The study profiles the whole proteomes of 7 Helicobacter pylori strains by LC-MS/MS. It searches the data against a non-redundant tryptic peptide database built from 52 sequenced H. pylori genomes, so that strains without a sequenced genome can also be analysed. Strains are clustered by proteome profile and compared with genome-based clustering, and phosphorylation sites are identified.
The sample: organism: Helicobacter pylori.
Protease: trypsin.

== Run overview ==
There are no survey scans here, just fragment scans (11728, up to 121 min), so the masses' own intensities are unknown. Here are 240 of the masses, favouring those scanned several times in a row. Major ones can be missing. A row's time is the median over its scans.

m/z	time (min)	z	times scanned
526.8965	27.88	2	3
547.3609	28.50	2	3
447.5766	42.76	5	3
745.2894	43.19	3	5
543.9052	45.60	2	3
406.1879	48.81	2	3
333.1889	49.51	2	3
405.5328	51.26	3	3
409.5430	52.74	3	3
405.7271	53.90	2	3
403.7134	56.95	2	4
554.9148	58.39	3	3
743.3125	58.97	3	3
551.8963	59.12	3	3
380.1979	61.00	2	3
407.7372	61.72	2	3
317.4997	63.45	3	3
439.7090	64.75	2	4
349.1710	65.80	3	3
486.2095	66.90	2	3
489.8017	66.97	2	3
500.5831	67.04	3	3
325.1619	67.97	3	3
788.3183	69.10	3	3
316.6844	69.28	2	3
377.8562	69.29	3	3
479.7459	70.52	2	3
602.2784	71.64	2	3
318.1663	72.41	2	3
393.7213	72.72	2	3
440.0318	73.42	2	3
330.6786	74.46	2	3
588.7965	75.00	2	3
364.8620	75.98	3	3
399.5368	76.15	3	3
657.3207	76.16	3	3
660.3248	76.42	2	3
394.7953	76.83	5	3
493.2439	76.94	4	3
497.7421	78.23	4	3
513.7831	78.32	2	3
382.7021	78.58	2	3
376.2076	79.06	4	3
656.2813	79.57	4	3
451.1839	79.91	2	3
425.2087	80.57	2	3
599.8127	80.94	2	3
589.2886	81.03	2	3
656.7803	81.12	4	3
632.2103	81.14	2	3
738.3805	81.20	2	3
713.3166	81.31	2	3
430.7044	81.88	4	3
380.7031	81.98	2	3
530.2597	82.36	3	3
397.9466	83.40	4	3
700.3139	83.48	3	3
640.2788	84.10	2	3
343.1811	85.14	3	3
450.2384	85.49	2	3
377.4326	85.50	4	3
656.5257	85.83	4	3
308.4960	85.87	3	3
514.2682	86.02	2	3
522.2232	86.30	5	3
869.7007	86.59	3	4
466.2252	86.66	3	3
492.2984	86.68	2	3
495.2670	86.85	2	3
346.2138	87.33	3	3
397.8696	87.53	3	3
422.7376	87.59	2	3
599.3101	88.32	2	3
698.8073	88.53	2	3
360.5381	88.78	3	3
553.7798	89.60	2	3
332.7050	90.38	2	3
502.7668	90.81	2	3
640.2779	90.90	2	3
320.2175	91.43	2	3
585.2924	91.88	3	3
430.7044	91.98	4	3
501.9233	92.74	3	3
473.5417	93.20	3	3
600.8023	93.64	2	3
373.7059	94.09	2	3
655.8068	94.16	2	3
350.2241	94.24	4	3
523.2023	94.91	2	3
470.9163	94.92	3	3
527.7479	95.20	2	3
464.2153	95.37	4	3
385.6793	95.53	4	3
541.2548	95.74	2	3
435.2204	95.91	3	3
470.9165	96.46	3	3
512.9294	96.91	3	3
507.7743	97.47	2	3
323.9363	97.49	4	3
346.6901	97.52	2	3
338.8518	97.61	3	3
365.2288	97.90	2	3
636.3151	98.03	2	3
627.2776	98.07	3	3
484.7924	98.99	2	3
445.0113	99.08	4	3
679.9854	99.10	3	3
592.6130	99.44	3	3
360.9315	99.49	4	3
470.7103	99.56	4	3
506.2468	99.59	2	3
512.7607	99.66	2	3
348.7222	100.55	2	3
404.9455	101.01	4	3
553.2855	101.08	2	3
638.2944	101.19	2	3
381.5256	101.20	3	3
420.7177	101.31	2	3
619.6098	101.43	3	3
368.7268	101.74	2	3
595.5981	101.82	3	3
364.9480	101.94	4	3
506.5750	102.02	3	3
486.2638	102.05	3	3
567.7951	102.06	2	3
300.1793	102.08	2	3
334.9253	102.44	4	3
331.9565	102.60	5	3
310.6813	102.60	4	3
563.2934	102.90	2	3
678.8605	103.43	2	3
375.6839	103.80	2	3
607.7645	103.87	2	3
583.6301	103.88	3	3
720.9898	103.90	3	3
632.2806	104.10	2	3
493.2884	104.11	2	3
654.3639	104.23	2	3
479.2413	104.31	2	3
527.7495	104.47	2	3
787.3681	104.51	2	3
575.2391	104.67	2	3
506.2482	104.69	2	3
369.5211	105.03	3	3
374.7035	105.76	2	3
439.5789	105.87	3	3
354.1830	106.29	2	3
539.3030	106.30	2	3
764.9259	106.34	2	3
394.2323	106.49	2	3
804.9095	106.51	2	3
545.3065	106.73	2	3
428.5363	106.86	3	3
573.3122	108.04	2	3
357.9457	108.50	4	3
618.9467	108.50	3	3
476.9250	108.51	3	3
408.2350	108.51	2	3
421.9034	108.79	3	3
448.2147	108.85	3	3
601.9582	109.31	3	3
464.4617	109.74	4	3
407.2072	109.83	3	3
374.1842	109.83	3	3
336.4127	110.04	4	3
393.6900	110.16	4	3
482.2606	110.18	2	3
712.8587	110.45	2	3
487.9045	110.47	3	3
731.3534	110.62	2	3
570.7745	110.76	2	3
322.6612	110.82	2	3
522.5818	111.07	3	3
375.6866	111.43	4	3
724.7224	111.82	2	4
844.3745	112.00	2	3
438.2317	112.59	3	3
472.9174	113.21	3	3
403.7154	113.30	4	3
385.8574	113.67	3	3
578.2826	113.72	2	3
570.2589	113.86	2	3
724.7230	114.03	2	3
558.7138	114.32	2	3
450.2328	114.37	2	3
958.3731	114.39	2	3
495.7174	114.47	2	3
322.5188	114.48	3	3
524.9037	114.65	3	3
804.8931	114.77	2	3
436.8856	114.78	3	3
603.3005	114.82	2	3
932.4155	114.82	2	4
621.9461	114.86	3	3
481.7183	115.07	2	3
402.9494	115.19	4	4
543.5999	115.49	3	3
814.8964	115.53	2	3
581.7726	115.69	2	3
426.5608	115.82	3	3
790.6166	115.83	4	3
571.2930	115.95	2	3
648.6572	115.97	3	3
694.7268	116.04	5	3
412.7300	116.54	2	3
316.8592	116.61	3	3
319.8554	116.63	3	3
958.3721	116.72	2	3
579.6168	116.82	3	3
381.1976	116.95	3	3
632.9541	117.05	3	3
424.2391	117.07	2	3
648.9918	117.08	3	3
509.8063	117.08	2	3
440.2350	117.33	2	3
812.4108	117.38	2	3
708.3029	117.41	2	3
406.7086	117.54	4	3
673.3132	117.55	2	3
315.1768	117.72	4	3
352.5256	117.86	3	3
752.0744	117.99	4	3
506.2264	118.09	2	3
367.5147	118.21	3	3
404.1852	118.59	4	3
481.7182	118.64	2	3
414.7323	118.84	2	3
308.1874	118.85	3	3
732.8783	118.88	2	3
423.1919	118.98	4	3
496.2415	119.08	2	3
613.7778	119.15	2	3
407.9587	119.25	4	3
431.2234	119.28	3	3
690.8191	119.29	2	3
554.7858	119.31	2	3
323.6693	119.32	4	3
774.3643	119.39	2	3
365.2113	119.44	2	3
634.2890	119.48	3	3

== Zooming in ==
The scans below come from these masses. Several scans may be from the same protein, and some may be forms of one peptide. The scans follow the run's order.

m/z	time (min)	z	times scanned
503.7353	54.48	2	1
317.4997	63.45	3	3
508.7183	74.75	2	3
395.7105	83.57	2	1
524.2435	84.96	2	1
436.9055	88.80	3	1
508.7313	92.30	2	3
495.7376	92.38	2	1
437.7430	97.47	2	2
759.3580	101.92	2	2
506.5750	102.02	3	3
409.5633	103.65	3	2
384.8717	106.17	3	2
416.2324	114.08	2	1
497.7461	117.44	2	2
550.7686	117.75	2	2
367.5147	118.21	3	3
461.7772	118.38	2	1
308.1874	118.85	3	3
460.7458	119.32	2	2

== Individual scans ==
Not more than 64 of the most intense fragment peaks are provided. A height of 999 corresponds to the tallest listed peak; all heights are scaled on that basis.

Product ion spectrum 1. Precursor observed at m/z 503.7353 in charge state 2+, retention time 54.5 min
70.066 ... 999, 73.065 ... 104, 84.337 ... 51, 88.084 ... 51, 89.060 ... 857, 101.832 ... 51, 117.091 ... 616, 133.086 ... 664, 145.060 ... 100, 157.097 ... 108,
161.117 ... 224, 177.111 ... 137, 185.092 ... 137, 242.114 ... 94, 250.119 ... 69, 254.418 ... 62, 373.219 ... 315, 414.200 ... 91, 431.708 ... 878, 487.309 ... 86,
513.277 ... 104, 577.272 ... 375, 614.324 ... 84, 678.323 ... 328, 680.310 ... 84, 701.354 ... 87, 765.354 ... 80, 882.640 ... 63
Peptide call: SGPSTGM(+15.99)PTR
Conf.: very high
Fragment assignments: 70.066 -> immonium P | 145.060 -> b_2 | 157.097 -> internal PS-CO | 185.092 -> internal PS | 242.114 -> b_3 | 373.219 -> y_3 | 431.708 -> y_8²⁺ | 513.277 -> y_5-CH4SO | 577.272 -> y_5 | 614.324 -> y_6-CH4SO | 678.323 -> y_6 | 701.354 -> y_7-CH4SO | 765.354 -> y_7

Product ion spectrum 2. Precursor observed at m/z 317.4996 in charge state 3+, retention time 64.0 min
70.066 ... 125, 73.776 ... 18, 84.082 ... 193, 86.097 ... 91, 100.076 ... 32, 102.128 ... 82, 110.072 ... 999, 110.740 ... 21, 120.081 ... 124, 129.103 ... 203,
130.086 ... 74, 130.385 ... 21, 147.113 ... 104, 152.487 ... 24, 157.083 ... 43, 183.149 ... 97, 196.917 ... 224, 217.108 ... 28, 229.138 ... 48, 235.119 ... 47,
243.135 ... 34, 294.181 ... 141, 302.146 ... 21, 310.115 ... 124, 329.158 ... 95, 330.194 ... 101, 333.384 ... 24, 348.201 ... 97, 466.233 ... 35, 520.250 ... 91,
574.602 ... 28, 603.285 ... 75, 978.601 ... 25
Peptide call: HPIHGDFK
Conf.: very high
Fragment assignments: 70.066 -> immonium P | 84.082 -> immonium K-NH3 | 86.097 -> immonium L/I | 110.072 -> immonium H | 120.081 -> immonium F | 129.103 -> y_1-H2O | 130.086 -> y_1-NH3 | 147.113 -> y_1 | 217.108 -> b_2-H2O | 235.119 -> b_2 | 243.135 -> b_4²⁺ | 294.181 -> y_2 | 302.146 -> y_5²⁺ | 310.115 -> internal HGD | 329.158 -> b_6²⁺ | 330.194 -> b_3-H2O | 348.201 -> b_3 | 466.233 -> y_4 | 520.250 -> internal PIHGD | 603.285 -> y_5

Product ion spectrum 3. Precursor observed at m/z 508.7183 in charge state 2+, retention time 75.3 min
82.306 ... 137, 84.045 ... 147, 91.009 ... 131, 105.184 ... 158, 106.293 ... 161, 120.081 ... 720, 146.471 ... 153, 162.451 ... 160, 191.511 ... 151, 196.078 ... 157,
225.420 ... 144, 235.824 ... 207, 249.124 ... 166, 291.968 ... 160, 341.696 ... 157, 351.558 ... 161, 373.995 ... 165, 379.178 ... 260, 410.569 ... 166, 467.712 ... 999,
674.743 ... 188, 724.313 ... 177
Peptide call: QTFNM(+15.99)GM(+15.99)R
Conf.: low
Fragment assignments: 84.045 -> immonium Q-NH3 | 120.081 -> immonium F | 379.178 -> y_3

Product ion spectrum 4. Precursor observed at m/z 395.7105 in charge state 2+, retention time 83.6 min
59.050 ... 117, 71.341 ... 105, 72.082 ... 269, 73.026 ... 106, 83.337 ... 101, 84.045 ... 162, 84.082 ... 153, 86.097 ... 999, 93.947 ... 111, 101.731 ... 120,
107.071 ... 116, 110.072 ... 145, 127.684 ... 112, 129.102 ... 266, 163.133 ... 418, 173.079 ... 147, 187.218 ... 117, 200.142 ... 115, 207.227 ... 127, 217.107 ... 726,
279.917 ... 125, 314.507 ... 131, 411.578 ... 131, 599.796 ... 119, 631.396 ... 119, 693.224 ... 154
Peptide call: KAC(+57.02)ELGL
Conf.: low
Fragment assignments: 84.045 -> immonium E-H2O | 84.082 -> immonium K-NH3 | 86.097 -> immonium L/I | 200.142 -> b_2

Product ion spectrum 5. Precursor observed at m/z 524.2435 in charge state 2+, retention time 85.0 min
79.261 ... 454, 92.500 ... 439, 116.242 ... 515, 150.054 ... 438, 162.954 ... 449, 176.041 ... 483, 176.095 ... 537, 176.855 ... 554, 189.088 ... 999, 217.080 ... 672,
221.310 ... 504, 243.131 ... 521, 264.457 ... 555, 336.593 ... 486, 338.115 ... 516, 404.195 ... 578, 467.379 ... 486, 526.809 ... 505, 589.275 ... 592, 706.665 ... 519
Peptide call: SELENAPC(+57.02)K
Conf.: high
Fragment assignments: 189.088 -> a_2 | 217.080 -> b_2 | 404.195 -> y_3 | 589.275 -> y_5

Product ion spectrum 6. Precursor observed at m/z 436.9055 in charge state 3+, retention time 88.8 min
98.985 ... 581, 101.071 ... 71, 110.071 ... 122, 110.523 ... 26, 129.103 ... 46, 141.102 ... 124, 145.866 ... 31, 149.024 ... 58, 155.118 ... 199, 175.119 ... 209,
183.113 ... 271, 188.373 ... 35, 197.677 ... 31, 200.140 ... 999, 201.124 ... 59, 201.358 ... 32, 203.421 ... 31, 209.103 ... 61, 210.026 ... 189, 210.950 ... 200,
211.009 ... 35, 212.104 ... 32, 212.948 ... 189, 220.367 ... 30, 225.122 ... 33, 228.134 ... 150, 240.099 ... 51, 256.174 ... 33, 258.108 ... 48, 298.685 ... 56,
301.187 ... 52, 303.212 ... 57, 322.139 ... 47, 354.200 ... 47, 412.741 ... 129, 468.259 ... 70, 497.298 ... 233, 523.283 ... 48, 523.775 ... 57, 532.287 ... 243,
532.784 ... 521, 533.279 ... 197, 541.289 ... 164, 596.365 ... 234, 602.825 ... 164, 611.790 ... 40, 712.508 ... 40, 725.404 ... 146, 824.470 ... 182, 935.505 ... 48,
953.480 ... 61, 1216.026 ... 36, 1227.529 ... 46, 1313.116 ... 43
Peptide call: NIQEVEVGHKR
Conf.: very high
Fragment assignments: 101.071 -> immonium Q | 110.071 -> immonium H | 175.119 -> y_1 | 200.140 -> a_2 | 228.134 -> b_2 | 240.099 -> internal QE-H2O | 258.108 -> internal QE | 298.685 -> y_5²⁺ | 303.212 -> y_2 | 354.200 -> y_6-H2O²⁺ | 412.741 -> y_7²⁺ | 468.259 -> y_8-H2O²⁺ | 497.298 -> y_4 | 532.287 -> y_9-H2O²⁺ | 532.784 -> y_9-NH3²⁺ | 541.289 -> y_9²⁺ | 596.365 -> y_5 | 725.404 -> y_6 | 824.470 -> y_7 | 935.505 -> y_8-H2O

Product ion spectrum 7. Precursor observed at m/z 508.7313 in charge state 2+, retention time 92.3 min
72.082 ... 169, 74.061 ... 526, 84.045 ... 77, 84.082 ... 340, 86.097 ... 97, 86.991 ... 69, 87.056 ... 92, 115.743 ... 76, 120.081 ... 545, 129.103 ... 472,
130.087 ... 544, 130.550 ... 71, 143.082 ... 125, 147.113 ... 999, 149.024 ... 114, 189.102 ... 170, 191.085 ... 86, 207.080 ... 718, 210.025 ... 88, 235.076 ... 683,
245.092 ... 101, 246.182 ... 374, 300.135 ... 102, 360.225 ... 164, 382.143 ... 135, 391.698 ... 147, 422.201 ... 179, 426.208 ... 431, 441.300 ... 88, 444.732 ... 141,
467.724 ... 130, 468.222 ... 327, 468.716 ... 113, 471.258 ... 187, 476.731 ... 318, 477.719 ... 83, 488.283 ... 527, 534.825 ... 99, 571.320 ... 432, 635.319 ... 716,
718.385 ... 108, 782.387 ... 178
Peptide call: M(+15.99)SFM(+15.99)QNVK
Conf.: very high
Fragment assignments: 72.082 -> immonium V | 84.045 -> immonium Q-NH3 | 84.082 -> immonium K-NH3 | 87.056 -> immonium N | 120.081 -> immonium F | 129.103 -> y_1-H2O | 130.087 -> y_1-NH3 | 147.113 -> y_1 | 207.080 -> a_2 | 235.076 -> b_2 | 246.182 -> y_2 | 360.225 -> y_3 | 382.143 -> b_3 | 391.698 -> y_6²⁺ | 426.208 -> y_7-H2O²⁺ | 471.258 -> y_4-NH3 | 476.731 -> prec-CH4SO²⁺ | 488.283 -> y_4 | 571.320 -> y_5-CH4SO | 635.319 -> y_5 | 718.385 -> y_6-CH4SO | 782.387 -> y_6

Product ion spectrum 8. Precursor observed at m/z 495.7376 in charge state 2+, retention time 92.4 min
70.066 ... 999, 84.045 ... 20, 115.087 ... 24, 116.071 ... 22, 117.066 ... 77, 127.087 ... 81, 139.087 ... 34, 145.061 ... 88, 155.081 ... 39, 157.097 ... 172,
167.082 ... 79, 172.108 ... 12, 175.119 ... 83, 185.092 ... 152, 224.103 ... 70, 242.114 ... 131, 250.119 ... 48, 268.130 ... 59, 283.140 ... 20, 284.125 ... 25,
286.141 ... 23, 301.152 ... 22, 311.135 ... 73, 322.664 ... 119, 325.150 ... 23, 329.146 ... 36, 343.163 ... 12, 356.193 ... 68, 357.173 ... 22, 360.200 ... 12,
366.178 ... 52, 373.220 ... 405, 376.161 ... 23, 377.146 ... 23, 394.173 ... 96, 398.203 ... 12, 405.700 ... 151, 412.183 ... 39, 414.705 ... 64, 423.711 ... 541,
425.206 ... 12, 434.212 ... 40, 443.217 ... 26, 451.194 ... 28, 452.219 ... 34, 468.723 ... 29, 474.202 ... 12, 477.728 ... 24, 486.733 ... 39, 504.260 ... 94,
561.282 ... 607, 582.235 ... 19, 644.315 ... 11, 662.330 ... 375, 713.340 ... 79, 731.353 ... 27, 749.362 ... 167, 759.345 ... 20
Compared with scan 1, this peptide measures about 16.00 Da lighter. Shared peaks include that scan's b_2, b_3 and y_3. Moved by the same mass, divided by the ion's charge: scan 1's y_5 to 561.282, y_6 to 662.330, y_7 to 749.362, y_8²⁺ to 423.711.
Peptide call: SGPSTGMPTR
Conf.: very high
Fragment assignments: 70.066 -> immonium P | 117.066 -> a_2 | 127.087 -> internal GP-CO | 145.061 -> b_2 | 155.081 -> internal GP | 157.097 -> internal PS-CO | 167.082 -> internal PS-H2O | 175.119 -> y_1 | 185.092 -> internal PS | 224.103 -> b_3-H2O | 242.114 -> b_3 | 268.130 -> internal PST-H2O | 286.141 -> internal PST | 301.152 -> a_4 | 311.135 -> b_4-H2O | 322.664 -> y_6-H2O²⁺ | 329.146 -> b_4 | 343.163 -> internal GPST | 356.193 -> y_3-NH3 | 366.178 -> y_7-H2O²⁺ | 373.220 -> y_3 | 412.183 -> b_5-H2O | 414.705 -> y_8-H2O²⁺ | 423.711 -> y_8²⁺ | 443.217 -> y_9-H2O²⁺ | 452.219 -> y_9²⁺ | 474.202 -> internal PSTGM | 486.733 -> prec-H2O²⁺ | 504.260 -> y_4 | 561.282 -> y_5 | 644.315 -> y_6-H2O | 662.330 -> y_6 | 731.353 -> y_7-H2O | 749.362 -> y_7

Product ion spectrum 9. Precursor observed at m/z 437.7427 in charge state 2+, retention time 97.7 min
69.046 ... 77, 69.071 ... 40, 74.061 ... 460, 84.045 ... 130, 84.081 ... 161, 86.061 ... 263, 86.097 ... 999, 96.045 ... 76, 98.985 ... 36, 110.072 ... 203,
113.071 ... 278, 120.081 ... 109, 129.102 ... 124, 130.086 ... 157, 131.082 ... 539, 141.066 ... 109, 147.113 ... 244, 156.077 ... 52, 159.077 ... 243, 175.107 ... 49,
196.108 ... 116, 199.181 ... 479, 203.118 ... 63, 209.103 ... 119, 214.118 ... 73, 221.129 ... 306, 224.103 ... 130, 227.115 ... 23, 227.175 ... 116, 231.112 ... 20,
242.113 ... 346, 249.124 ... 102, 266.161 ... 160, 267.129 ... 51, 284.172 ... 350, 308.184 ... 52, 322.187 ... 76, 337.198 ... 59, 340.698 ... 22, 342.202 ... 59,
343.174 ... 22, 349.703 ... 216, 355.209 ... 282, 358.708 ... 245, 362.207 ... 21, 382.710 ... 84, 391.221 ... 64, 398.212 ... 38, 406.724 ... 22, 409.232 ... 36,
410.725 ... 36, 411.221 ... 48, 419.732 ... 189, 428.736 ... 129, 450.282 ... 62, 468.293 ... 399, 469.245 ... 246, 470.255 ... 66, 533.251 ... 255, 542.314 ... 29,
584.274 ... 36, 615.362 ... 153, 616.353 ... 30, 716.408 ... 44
Peptide call: GTTFLAHK
Conf.: very high
Fragment assignments: 74.061 -> immonium T | 84.081 -> immonium K-NH3 | 86.097 -> immonium L/I | 110.072 -> immonium H | 120.081 -> immonium F | 129.102 -> y_1-H2O | 130.086 -> y_1-NH3 | 131.082 -> a_2 | 141.066 -> b_2-H2O | 147.113 -> y_1 | 159.077 -> b_2 | 209.103 -> internal AH | 221.129 -> internal TF-CO | 231.112 -> internal TF-H2O | 242.113 -> b_3-H2O | 249.124 -> internal TF | 266.161 -> y_2-H2O | 284.172 -> y_2 | 308.184 -> y_5²⁺ | 322.187 -> internal LAH | 337.198 -> y_3-H2O | 349.703 -> y_6-H2O²⁺ | 355.209 -> y_3 | 358.708 -> y_6²⁺ | 362.207 -> internal TFL | 409.232 -> y_7²⁺ | 428.736 -> prec-H2O²⁺ | 450.282 -> y_4-H2O | 468.293 -> y_4 | 615.362 -> y_5 | 716.408 -> y_6

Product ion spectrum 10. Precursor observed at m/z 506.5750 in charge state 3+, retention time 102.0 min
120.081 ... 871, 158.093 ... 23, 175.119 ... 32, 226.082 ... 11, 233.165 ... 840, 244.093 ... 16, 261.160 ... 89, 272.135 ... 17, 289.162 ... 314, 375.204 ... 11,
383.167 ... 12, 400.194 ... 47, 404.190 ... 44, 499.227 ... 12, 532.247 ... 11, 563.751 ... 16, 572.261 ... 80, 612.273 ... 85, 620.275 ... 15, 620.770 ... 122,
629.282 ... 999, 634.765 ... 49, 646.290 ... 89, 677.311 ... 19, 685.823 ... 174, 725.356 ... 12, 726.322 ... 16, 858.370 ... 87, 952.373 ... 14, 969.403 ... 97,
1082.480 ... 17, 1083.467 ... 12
Peptide call: FINERPDNQDGGR
Conf.: very high
Fragment assignments: 120.081 -> immonium F | 158.093 -> y_1-NH3 | 175.119 -> y_1 | 226.082 -> internal NE-H2O | 233.165 -> a_2 | 244.093 -> internal NE | 261.160 -> b_2 | 272.135 -> y_3-NH3 | 289.162 -> y_3 | 375.204 -> b_3 | 400.194 -> internal NER | 404.190 -> y_4 | 499.227 -> y_9-NH3²⁺ | 532.247 -> y_5 | 563.751 -> y_10-NH3²⁺ | 572.261 -> y_10²⁺ | 620.275 -> y_11-H2O²⁺ | 620.770 -> y_11-NH3²⁺ | 629.282 -> y_11²⁺ | 646.290 -> y_6 | 677.311 -> y_12-NH3²⁺ | 685.823 -> y_12²⁺ | 858.370 -> y_8

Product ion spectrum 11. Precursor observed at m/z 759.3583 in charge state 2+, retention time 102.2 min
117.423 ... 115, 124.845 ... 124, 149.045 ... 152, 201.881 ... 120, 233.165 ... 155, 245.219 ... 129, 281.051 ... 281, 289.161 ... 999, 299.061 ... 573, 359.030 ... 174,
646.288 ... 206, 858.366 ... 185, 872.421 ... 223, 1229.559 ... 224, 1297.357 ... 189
The same neutral mass as scan 10, at another charge and at about the same time. The peaks in common include scan 10's y_3, y_6 and y_8.
Peptide call: FINERPDNQDGGR
Conf.: high
Fragment assignments: 233.165 -> a_2 | 289.161 -> y_3 | 646.288 -> y_6 | 858.366 -> y_8 | 872.421 -> b_7 | 1229.559 -> b_10

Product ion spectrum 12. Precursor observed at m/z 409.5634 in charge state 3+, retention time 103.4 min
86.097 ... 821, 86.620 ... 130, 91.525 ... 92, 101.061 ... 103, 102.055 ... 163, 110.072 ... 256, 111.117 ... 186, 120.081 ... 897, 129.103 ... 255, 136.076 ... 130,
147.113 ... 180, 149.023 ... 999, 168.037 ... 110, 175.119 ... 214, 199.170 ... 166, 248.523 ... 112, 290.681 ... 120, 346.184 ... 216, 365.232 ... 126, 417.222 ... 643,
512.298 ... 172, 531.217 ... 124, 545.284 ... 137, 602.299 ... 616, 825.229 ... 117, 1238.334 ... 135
Peptide call: KVHFLGQANGR
Conf.: very high
Fragment assignments: 86.097 -> immonium L/I | 110.072 -> immonium H | 120.081 -> immonium F | 175.119 -> y_1 | 346.184 -> y_3 | 365.232 -> b_3 | 417.222 -> y_4 | 512.298 -> b_4 | 545.284 -> y_5 | 602.299 -> y_6

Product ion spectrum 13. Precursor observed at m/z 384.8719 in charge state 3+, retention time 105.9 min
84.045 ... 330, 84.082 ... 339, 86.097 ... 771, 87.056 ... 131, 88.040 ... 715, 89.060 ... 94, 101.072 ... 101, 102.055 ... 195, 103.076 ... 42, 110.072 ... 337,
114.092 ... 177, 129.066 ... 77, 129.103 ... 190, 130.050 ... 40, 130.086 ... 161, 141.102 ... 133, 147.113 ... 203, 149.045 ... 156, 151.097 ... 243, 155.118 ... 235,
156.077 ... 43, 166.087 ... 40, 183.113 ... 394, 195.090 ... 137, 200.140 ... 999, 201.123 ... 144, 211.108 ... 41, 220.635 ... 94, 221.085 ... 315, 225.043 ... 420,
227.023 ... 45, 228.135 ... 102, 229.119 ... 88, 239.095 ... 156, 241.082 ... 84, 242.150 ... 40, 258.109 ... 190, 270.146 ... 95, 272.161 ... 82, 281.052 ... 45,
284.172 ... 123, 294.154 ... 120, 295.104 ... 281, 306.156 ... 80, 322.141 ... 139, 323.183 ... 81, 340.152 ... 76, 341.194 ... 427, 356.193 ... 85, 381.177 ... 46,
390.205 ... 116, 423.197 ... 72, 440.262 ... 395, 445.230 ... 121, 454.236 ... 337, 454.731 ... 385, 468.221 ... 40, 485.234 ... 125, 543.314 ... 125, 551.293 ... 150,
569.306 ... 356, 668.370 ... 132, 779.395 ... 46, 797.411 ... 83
Against scan 6, this peptide measures about 156.10 Da lighter. Recurring here: that scan's b_2. Moved by the same mass, divided by the ion's charge: scan 6's y_2 to 147.113 (y_1 here), y_4 to 341.194 (y_3 here), y_5 to 440.262 (y_4 here), y_5²⁺ to 220.635 (y_4²⁺ here), y_6 to 569.306 (y_5 here).
Peptide call: NIQEVEVGHK
Conf.: very high
Fragment assignments: 84.045 -> immonium E-H2O | 84.082 -> immonium K-NH3 | 86.097 -> immonium L/I | 87.056 -> a_1 | 101.072 -> immonium Q | 102.055 -> immonium E | 110.072 -> immonium H | 129.103 -> y_1-H2O | 130.086 -> y_1-NH3 | 147.113 -> y_1 | 195.090 -> internal GH | 200.140 -> a_2 | 201.123 -> internal EV-CO | 211.108 -> b_2-NH3 | 220.635 -> y_4²⁺ | 228.135 -> b_2 | 229.119 -> internal EV | 242.150 -> internal IQ | 258.109 -> internal QE | 284.172 -> y_2 | 294.154 -> internal VGH | 323.183 -> y_3-H2O | 341.194 -> y_3 | 356.193 -> b_3 | 390.205 -> y_7-H2O²⁺ | 423.197 -> internal EVGH | 440.262 -> y_4 | 454.236 -> y_8-H2O²⁺ | 454.731 -> y_8-NH3²⁺ | 485.234 -> b_4 | 551.293 -> y_5-H2O | 569.306 -> y_5 | 668.370 -> y_6 | 797.411 -> y_7

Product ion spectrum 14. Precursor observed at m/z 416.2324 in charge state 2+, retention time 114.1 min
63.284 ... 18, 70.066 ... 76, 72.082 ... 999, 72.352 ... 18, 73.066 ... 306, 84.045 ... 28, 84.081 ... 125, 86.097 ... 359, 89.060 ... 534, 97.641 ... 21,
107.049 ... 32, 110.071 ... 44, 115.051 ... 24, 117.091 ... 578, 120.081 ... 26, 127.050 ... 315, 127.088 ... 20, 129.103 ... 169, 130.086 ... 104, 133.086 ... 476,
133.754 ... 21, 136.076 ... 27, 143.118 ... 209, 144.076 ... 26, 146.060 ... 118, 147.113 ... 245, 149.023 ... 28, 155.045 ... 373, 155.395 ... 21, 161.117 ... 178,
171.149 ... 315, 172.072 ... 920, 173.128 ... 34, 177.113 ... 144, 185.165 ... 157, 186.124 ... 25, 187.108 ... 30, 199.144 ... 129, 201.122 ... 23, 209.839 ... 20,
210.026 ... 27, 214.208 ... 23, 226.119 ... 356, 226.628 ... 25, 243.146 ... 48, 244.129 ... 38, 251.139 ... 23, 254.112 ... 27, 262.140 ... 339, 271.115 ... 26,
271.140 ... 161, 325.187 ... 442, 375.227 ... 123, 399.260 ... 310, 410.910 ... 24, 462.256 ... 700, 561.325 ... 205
Peptide call: GNVVSLDK
Conf.: very high
Fragment assignments: 72.082 -> immonium V | 84.081 -> immonium K-NH3 | 86.097 -> immonium L/I | 129.103 -> y_1-H2O | 130.086 -> y_1-NH3 | 144.076 -> a_2 | 147.113 -> y_1 | 155.045 -> b_2-NH3 | 171.149 -> internal VV-CO | 172.072 -> b_2 | 173.128 -> internal SL-CO | 187.108 -> internal VS | 199.144 -> internal VV | 201.122 -> internal SL | 243.146 -> a_3 | 244.129 -> y_2-H2O | 254.112 -> b_3-NH3 | 262.140 -> y_2 | 271.140 -> b_3 | 375.227 -> y_3 | 399.260 -> internal VVSL | 462.256 -> y_4 | 561.325 -> y_5

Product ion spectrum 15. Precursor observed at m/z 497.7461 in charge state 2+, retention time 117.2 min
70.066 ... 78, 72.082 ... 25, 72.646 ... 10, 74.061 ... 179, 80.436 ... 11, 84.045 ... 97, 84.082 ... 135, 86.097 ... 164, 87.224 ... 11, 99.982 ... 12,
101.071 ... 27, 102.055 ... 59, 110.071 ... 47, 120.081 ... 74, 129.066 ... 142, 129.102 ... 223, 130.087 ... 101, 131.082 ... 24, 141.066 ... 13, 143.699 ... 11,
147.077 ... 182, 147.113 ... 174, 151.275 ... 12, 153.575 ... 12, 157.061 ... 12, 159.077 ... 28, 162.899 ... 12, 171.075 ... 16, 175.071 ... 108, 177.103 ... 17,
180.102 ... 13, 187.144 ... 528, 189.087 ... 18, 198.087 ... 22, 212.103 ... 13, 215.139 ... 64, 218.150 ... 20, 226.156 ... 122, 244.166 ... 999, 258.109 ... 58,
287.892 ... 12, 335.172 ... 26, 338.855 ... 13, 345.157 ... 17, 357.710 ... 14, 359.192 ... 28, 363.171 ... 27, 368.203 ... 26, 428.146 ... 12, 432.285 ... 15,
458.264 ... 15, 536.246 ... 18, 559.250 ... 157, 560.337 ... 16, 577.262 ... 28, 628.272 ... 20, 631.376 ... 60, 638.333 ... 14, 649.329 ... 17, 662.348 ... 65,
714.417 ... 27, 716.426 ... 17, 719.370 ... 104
Peptide call: SSTGGFVDPK
Conf.: very high
Fragment assignments: 70.066 -> immonium P | 72.082 -> immonium V | 74.061 -> immonium T | 84.082 -> immonium K-NH3 | 120.081 -> immonium F | 129.102 -> y_1-H2O | 130.087 -> y_1-NH3 | 131.082 -> internal TG-CO | 141.066 -> internal TG-H2O | 147.077 -> a_2 | 147.113 -> y_1 | 157.061 -> b_2-H2O | 159.077 -> internal TG | 171.075 -> internal ST-H2O | 175.071 -> b_2 | 189.087 -> internal ST | 226.156 -> y_2-H2O | 244.166 -> y_2 | 258.109 -> b_3-H2O | 359.192 -> y_3 | 458.264 -> y_4 | 662.348 -> y_6 | 719.370 -> y_7

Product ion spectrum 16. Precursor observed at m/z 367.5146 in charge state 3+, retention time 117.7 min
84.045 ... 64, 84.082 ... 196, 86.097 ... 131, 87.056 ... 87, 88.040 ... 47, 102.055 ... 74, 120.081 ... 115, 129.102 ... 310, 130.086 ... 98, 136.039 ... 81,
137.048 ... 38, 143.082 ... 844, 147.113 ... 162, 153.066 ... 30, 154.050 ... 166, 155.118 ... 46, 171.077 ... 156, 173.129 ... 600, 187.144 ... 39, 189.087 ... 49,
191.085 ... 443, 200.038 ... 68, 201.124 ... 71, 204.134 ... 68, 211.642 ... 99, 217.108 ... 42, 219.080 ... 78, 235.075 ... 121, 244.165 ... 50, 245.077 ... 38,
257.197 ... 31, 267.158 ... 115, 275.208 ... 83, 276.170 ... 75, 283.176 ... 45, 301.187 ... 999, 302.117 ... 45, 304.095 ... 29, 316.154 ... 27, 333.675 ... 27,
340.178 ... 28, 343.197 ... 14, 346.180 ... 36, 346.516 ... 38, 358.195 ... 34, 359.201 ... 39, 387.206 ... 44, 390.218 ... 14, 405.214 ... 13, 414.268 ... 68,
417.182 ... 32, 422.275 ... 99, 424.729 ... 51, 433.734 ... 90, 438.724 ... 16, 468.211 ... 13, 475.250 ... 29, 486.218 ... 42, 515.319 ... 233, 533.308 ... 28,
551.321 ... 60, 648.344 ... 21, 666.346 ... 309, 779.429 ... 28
Peptide call: SM(+15.99)SIDEFKK
Conf.: very high
Fragment assignments: 84.045 -> immonium E-H2O | 84.082 -> immonium K-NH3 | 86.097 -> immonium L/I | 88.040 -> immonium D | 102.055 -> immonium E | 120.081 -> immonium F | 129.102 -> y_1-H2O | 130.086 -> y_1-NH3 | 147.113 -> y_1 | 171.077 -> b_2-CH4SO | 211.642 -> y_3²⁺ | 235.075 -> b_2 | 257.197 -> y_2-H2O | 267.158 -> y_4-H2O²⁺ | 275.208 -> y_2 | 304.095 -> b_3-H2O | 333.675 -> y_5²⁺ | 346.180 -> prec-CH4SO³⁺ | 346.516 -> prec-CH4SO³⁺ M+1 | 387.206 -> internal EFK-H2O | 390.218 -> y_6²⁺ | 405.214 -> internal EFK | 417.182 -> b_4-H2O | 422.275 -> y_3 | 424.729 -> y_7-H2O²⁺ | 433.734 -> y_7²⁺ | 486.218 -> b_5-CH4SO | 533.308 -> y_4-H2O | 551.321 -> y_4 | 666.346 -> y_5 | 779.429 -> y_6

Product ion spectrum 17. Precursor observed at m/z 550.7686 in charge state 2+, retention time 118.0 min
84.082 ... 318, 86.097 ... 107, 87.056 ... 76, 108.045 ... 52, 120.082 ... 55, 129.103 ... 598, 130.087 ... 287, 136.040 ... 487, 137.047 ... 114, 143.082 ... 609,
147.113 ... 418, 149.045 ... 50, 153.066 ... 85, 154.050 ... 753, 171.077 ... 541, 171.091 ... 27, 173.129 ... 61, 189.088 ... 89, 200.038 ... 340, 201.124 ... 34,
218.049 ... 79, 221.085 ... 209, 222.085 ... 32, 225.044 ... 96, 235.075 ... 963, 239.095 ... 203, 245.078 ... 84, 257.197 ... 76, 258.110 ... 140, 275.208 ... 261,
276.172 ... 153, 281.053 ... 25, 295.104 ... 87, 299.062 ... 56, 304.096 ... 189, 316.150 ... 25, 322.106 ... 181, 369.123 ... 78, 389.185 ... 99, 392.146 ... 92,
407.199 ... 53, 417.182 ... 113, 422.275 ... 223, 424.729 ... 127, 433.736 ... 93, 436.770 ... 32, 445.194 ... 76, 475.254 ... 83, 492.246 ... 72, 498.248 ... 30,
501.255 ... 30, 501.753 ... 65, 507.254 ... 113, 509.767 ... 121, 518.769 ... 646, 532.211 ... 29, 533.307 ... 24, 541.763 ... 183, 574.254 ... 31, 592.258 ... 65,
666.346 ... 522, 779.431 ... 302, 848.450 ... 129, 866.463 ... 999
The same neutral mass as scan 16, at another charge and at about the same time. The peaks in common include that scan's b_2, y_1, y_2, y_3, y_5, y_6 and y_7²⁺.
Peptide call: SM(+15.99)SIDEFKK
Conf.: very high
Fragment assignments: 84.082 -> immonium K-NH3 | 86.097 -> immonium L/I | 120.082 -> immonium F | 129.103 -> y_1-H2O | 130.087 -> y_1-NH3 | 147.113 -> y_1 | 171.077 -> b_2-CH4SO | 173.129 -> internal SI-CO | 201.124 -> internal SI | 235.075 -> b_2 | 245.078 -> internal DE | 257.197 -> y_2-H2O | 258.110 -> b_3-CH4SO | 275.208 -> y_2 | 276.172 -> internal FK | 304.096 -> b_3-H2O | 316.150 -> internal SID | 322.106 -> b_3 | 392.146 -> internal DEF | 417.182 -> b_4-H2O | 422.275 -> y_3 | 424.729 -> y_7-H2O²⁺ | 433.736 -> y_7²⁺ | 445.194 -> internal SIDE | 475.254 -> y_8-CH4SO²⁺ | 498.248 -> y_8-H2O²⁺ | 507.254 -> y_8²⁺ | 518.769 -> prec-CH4SO²⁺ | 532.211 -> b_5-H2O | 533.307 -> y_4-H2O | 541.763 -> prec-H2O²⁺ | 666.346 -> y_5 | 779.431 -> y_6 | 848.450 -> y_7-H2O | 866.463 -> y_7

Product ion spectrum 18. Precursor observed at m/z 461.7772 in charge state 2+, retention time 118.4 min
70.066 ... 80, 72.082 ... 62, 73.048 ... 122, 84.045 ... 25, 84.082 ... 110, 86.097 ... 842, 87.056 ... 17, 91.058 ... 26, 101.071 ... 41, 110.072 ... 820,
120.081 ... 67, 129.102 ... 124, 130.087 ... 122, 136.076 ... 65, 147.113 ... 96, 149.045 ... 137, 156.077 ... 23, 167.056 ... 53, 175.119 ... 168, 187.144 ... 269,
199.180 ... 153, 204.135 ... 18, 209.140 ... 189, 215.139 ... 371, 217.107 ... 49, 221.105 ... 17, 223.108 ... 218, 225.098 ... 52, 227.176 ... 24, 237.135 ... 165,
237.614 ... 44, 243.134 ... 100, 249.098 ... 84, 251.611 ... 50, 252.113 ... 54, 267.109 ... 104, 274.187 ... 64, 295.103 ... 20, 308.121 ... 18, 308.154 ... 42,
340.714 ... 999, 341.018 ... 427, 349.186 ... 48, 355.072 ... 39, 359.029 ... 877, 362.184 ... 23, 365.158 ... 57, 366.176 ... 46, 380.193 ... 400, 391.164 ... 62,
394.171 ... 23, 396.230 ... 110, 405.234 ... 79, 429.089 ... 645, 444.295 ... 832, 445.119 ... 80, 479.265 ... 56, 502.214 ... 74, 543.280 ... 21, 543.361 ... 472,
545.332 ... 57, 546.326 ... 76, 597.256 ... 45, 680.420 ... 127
Peptide call: IEHVGIVR
Conf.: very high
Fragment assignments: 72.082 -> immonium V | 84.045 -> immonium E-H2O | 86.097 -> immonium L/I | 110.072 -> immonium H | 175.119 -> y_1 | 209.140 -> internal HV-CO | 215.139 -> a_2 | 237.135 -> internal HV | 243.134 -> b_2 | 249.098 -> internal EH-H2O | 267.109 -> internal EH | 274.187 -> y_2 | 340.714 -> y_6²⁺ | 362.184 -> b_3-H2O | 366.176 -> internal EHV | 380.193 -> b_3 | 396.230 -> y_7-H2O²⁺ | 405.234 -> y_7²⁺ | 444.295 -> y_4 | 479.265 -> b_4 | 543.361 -> y_5 | 680.420 -> y_6

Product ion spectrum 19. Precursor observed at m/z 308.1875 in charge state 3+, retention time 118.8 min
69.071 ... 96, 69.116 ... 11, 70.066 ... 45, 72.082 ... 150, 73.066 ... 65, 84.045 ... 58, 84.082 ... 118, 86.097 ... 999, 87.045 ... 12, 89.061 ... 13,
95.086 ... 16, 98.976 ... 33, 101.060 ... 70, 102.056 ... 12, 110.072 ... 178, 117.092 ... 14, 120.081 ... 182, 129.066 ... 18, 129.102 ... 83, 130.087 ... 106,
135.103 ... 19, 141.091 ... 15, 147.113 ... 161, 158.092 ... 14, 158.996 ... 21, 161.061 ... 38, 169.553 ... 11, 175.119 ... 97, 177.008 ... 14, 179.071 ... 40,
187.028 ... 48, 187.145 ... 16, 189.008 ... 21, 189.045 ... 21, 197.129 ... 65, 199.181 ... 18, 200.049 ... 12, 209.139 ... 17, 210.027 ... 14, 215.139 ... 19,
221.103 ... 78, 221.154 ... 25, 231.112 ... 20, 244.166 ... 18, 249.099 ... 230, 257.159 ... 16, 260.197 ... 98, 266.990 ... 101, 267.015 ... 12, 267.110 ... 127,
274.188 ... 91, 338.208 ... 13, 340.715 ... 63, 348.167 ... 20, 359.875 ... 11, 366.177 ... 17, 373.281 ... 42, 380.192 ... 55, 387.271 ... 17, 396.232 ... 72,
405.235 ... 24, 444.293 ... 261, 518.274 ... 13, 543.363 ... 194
The same neutral mass as scan 18, at another charge and at about the same time. Shared peaks include scan 18's b_3, y_1, y_2, y_4, y_5, y_6²⁺ and y_7²⁺.
Peptide call: IEHVGIVR
Conf.: very high
Fragment assignments: 72.082 -> immonium V | 84.045 -> immonium E-H2O | 86.097 -> immonium L/I | 102.056 -> immonium E | 110.072 -> immonium H | 158.092 -> y_1-NH3 | 175.119 -> y_1 | 215.139 -> a_2 | 249.099 -> internal EH-H2O | 257.159 -> y_2-NH3 | 267.110 -> internal EH | 274.188 -> y_2 | 340.715 -> y_6²⁺ | 348.167 -> internal EHV-H2O | 366.177 -> internal EHV | 380.192 -> b_3 | 387.271 -> y_3 | 396.232 -> y_7-H2O²⁺ | 405.235 -> y_7²⁺ | 444.293 -> y_4 | 518.274 -> b_5-H2O | 543.363 -> y_5

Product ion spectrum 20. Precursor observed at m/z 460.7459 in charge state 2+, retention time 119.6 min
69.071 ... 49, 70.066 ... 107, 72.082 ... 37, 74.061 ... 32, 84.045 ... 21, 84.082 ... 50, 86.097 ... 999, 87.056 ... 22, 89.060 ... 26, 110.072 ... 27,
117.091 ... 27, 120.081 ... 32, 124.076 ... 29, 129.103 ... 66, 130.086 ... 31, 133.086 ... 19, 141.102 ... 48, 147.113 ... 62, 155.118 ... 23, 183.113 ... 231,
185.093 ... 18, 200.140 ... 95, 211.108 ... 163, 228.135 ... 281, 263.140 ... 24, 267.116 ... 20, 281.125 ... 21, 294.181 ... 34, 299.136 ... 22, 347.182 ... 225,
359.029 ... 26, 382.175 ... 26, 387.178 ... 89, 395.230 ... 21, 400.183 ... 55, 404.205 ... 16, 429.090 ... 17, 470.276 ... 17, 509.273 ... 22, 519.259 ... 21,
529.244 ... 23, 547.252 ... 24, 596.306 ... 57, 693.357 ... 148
Peptide call: INPSNTFK
Conf.: very high
Fragment assignments: 70.066 -> immonium P | 74.061 -> immonium T | 84.082 -> immonium K-NH3 | 86.097 -> immonium L/I | 87.056 -> immonium N | 120.081 -> immonium F | 129.103 -> y_1-H2O | 130.086 -> y_1-NH3 | 147.113 -> y_1 | 185.093 -> internal PS | 200.140 -> a_2 | 211.108 -> b_2-NH3 | 228.135 -> b_2 | 281.125 -> internal NPS-H2O | 294.181 -> y_2 | 299.136 -> internal NPS | 347.182 -> y_6²⁺ | 395.230 -> y_3 | 400.183 -> internal PSNT | 404.205 -> y_7²⁺ | 509.273 -> y_4 | 547.252 -> internal PSNTF | 596.306 -> y_5 | 693.357 -> y_6

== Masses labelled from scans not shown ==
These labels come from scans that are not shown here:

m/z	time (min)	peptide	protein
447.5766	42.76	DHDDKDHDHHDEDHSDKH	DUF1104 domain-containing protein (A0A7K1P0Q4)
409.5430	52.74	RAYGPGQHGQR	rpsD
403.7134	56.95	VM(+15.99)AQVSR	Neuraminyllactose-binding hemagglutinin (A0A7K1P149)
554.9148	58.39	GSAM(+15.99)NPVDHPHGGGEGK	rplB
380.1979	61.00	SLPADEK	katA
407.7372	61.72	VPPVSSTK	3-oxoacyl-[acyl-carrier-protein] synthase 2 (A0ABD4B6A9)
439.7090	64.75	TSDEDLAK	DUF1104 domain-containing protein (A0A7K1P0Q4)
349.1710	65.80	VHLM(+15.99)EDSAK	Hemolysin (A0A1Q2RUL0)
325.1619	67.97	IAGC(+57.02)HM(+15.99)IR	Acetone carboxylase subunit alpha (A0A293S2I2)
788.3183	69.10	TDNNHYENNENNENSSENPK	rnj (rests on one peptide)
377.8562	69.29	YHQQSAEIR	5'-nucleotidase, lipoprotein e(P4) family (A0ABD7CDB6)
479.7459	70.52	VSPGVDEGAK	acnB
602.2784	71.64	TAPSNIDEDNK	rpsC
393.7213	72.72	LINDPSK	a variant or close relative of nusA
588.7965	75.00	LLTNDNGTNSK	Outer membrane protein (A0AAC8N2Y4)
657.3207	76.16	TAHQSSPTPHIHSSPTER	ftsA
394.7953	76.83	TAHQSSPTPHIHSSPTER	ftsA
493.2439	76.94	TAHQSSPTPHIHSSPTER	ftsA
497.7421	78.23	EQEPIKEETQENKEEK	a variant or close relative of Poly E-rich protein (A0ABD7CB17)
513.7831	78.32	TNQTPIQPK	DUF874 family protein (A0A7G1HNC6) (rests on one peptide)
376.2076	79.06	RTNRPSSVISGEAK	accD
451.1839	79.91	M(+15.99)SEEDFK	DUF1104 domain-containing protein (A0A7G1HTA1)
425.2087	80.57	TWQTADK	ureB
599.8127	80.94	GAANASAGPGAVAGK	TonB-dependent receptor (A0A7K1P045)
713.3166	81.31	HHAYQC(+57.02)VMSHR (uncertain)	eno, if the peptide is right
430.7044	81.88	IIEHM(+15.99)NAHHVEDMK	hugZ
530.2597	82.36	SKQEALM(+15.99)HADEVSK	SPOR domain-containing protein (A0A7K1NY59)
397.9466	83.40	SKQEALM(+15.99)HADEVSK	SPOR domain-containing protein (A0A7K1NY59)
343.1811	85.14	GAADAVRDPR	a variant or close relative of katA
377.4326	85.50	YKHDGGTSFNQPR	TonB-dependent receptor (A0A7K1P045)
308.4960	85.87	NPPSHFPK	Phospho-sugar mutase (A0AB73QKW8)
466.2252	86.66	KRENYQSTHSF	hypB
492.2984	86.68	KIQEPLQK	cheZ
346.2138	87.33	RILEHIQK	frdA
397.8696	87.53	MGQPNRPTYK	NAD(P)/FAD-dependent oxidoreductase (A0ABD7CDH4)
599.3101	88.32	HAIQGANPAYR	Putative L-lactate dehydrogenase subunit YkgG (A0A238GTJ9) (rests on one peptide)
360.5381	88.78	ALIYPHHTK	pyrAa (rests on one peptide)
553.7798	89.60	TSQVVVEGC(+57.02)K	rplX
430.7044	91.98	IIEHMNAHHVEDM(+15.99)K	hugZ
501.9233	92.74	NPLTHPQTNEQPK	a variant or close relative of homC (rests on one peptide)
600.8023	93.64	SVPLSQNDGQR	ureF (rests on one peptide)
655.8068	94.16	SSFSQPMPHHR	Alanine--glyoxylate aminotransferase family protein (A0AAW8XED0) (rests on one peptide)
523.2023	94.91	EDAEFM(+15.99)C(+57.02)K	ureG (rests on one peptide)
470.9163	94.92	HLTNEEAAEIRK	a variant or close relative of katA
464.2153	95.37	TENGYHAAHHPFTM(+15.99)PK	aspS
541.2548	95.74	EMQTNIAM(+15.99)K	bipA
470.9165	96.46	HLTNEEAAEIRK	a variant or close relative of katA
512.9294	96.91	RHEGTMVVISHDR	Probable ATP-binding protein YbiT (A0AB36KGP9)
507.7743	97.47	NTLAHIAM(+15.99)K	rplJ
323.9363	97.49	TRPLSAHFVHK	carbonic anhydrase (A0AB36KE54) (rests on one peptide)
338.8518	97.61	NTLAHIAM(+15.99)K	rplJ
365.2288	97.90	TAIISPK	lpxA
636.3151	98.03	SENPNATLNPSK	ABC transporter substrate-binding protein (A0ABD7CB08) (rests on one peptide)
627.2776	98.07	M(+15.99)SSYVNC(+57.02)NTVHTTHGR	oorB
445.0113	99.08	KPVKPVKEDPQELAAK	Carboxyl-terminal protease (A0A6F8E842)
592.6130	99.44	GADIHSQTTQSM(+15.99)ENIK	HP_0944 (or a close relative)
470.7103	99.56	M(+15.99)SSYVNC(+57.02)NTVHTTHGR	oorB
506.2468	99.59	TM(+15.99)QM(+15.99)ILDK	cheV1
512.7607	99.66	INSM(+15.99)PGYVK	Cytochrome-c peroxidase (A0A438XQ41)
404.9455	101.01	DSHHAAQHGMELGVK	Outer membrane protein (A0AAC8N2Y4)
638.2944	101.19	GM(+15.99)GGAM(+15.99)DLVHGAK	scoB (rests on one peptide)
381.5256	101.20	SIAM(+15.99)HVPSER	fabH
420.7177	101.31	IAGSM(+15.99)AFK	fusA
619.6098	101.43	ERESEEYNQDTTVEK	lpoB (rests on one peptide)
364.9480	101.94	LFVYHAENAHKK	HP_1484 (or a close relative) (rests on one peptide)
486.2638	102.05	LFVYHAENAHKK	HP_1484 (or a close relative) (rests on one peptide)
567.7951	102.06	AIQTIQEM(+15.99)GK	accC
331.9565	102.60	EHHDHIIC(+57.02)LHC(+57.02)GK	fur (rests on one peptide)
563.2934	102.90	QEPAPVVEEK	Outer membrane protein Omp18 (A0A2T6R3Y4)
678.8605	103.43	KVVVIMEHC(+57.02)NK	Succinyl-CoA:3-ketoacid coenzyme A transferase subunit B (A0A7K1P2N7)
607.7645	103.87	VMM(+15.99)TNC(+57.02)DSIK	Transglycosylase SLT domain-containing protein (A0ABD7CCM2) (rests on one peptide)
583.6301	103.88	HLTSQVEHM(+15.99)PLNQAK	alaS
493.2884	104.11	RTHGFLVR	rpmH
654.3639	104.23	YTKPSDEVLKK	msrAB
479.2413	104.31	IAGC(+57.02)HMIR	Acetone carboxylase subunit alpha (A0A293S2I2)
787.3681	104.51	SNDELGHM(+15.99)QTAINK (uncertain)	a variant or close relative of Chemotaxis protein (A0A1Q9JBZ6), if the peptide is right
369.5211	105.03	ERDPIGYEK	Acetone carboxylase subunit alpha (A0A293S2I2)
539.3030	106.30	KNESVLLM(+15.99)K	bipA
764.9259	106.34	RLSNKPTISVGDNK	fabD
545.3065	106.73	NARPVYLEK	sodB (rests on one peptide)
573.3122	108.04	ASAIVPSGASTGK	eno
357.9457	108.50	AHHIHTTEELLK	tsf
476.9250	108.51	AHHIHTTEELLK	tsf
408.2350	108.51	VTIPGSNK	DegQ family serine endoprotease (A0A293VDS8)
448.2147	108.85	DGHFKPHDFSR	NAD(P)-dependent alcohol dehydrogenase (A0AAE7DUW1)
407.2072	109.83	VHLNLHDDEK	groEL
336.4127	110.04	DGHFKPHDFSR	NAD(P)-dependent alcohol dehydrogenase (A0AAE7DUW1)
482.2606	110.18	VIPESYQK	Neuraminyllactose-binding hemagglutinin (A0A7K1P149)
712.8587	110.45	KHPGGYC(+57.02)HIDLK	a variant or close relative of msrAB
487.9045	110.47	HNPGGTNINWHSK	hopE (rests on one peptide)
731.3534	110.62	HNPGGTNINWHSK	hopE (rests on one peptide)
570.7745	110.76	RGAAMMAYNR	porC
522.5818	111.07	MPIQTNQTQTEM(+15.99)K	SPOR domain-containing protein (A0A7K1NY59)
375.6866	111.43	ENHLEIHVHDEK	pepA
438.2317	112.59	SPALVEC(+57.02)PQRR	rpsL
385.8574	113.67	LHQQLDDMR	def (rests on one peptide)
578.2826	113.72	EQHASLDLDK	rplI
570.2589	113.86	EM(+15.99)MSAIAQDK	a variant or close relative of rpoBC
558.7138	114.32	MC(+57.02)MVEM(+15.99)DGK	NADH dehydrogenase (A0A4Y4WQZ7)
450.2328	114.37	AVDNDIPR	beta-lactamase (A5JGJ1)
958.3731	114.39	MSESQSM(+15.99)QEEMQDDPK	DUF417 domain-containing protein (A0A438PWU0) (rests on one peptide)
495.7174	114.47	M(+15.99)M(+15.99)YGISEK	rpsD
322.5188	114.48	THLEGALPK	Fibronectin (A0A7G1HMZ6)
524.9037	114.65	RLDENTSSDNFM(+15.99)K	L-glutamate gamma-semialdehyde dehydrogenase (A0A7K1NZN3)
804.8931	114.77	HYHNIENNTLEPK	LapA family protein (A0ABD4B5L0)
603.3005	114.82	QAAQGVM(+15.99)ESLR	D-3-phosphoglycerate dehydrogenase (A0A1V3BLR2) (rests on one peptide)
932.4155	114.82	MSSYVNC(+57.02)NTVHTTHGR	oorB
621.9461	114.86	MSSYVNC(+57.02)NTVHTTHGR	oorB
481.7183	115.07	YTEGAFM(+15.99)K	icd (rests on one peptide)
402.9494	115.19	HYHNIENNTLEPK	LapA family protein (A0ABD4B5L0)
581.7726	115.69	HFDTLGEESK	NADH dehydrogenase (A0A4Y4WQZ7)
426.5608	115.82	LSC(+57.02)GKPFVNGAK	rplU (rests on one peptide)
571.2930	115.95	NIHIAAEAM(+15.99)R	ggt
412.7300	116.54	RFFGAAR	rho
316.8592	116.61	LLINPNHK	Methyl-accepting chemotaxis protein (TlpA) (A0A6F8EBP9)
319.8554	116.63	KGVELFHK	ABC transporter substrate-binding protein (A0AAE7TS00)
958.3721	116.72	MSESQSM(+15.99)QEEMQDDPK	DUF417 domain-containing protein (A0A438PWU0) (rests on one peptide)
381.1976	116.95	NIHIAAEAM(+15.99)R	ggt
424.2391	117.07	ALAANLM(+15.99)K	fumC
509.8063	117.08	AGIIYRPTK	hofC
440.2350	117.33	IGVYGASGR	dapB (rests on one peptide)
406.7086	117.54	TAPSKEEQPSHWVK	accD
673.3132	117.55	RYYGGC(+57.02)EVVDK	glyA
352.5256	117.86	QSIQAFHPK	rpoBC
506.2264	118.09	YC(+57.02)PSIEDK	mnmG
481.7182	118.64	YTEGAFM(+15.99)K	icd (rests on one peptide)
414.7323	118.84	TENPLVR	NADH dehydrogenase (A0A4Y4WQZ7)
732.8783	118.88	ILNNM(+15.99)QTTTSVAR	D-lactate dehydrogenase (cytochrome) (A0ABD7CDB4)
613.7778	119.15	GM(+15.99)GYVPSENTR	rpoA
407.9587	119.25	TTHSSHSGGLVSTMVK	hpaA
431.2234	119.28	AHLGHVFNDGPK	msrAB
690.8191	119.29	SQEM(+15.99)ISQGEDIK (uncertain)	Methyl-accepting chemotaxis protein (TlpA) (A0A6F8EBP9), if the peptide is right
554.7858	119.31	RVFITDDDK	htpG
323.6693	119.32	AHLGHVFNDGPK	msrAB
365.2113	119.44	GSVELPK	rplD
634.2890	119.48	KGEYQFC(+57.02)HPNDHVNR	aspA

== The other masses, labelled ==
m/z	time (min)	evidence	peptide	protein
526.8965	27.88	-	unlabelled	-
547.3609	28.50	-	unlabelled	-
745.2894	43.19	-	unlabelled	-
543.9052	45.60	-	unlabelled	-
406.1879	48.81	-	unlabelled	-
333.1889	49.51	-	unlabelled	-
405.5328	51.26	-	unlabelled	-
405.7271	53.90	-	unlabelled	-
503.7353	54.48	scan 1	SGPSTGM(+15.99)PTR	2-oxoglutarate synthase subunit alpha (A0A7K1P0Y5)
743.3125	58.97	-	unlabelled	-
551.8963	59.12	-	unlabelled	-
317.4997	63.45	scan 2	HPIHGDFK	2-oxoglutarate synthase subunit alpha (A0A7K1P0Y5)
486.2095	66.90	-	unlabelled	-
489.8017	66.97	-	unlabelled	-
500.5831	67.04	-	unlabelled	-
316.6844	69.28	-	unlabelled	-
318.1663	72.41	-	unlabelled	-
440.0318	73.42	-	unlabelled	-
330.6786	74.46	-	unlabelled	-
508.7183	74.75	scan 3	QTFNM(+15.99)GM(+15.99)R (uncertain)	TonB-dependent receptor family protein (A0A7K1P0Z6), if the peptide is right
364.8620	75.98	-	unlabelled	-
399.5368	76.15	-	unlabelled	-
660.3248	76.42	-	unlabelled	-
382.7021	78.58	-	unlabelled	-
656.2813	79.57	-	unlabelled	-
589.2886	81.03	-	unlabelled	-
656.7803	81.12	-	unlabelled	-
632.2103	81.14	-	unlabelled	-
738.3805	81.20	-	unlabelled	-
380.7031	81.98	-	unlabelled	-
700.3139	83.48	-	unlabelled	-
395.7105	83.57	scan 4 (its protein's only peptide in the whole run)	KAC(+57.02)ELGL (uncertain)	hcpG, if the peptide is right (rests on one peptide)
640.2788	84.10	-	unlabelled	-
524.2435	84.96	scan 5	SELENAPC(+57.02)K	a variant or close relative of ileS
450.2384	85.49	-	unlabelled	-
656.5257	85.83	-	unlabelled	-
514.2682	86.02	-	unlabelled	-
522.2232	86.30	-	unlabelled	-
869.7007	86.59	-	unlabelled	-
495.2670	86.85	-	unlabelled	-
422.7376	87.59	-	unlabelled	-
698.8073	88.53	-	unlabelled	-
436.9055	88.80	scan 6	NIQEVEVGHKR	a variant or close relative of pgk
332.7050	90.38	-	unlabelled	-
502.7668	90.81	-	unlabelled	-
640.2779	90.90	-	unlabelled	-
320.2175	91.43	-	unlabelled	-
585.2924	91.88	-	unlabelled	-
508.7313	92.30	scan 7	M(+15.99)SFM(+15.99)QNVK	pgk
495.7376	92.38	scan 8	SGPSTGMPTR	2-oxoglutarate synthase subunit alpha (A0A7K1P0Y5)
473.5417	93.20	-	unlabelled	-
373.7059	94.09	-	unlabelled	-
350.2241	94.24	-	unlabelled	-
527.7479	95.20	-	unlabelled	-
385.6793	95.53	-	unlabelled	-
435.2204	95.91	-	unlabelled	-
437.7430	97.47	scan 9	GTTFLAHK	pgk
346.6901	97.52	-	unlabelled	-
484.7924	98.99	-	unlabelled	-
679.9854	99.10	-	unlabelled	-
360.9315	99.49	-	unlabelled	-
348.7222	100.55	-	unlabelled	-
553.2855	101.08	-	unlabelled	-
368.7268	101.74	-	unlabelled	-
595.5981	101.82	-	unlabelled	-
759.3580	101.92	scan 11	FINERPDNQDGGR	TonB-dependent receptor family protein (A0A7K1P0Z6)
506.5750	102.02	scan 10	FINERPDNQDGGR	TonB-dependent receptor family protein (A0A7K1P0Z6)
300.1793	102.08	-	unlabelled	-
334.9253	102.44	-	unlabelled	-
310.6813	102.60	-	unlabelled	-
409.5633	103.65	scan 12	KVHFLGQANGR	2-oxoglutarate synthase subunit alpha (A0A7K1P0Y5)
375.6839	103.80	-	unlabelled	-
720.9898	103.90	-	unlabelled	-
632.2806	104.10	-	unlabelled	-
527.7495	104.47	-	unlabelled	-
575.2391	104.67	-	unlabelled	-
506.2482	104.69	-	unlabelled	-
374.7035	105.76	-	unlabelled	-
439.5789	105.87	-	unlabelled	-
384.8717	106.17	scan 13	NIQEVEVGHK	a variant or close relative of pgk
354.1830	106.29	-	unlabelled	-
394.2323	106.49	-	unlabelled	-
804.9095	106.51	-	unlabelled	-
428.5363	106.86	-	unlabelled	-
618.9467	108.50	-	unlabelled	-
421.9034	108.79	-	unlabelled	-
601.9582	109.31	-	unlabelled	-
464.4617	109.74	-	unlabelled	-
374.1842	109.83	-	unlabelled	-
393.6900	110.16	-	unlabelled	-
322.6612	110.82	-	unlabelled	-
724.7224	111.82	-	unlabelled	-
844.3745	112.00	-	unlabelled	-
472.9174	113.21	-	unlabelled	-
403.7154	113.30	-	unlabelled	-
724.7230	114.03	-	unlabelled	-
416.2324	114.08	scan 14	GNVVSLDK	ileS
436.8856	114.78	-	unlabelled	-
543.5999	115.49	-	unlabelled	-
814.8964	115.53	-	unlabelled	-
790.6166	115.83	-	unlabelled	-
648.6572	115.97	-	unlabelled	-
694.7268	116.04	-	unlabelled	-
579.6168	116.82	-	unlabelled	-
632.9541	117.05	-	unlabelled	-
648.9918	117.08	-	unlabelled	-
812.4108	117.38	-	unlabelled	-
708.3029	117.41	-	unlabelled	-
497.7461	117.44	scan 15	SSTGGFVDPK	TonB-dependent receptor family protein (A0A7K1P0Z6)
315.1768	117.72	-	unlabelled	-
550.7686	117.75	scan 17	SM(+15.99)SIDEFKK	Outer membrane protein (A0AAC8MZW6)
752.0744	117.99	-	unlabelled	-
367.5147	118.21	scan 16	SM(+15.99)SIDEFKK	Outer membrane protein (A0AAC8MZW6)
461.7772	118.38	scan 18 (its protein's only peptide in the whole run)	IEHVGIVR	lpxD (rests on one peptide)
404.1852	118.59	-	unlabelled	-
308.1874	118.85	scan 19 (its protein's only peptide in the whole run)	IEHVGIVR	lpxD (rests on one peptide)
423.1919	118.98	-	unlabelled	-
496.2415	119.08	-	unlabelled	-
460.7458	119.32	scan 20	INPSNTFK	TonB-dependent receptor family protein (A0A7K1P0Z6)
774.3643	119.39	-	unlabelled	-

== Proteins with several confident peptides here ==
- Scans 1, 2, 8 and 12: 3 peptides of 2-oxoglutarate synthase subunit alpha (F7218_05775, A0A7K1P0Y5). These scans cover residues 107-116, 127-134 and 351-361 of its 375 residues.
- Scans 5 and 14: 2 peptides of Isoleucine--tRNA ligase (ileS, P56456) or of its close relatives.
- Scans 6, 7, 9 and 13: 4 peptides of Phosphoglycerate kinase (pgk, P56154) or of its close relatives.
- Scans 10, 11, 15 and 20: 3 peptides of TonB-dependent receptor family protein (F7218_04630, A0A7K1P0Z6). These scans cover residues 199-208, 271-278 and 304-316 of its 790 residues. Scan 3 may belong here too.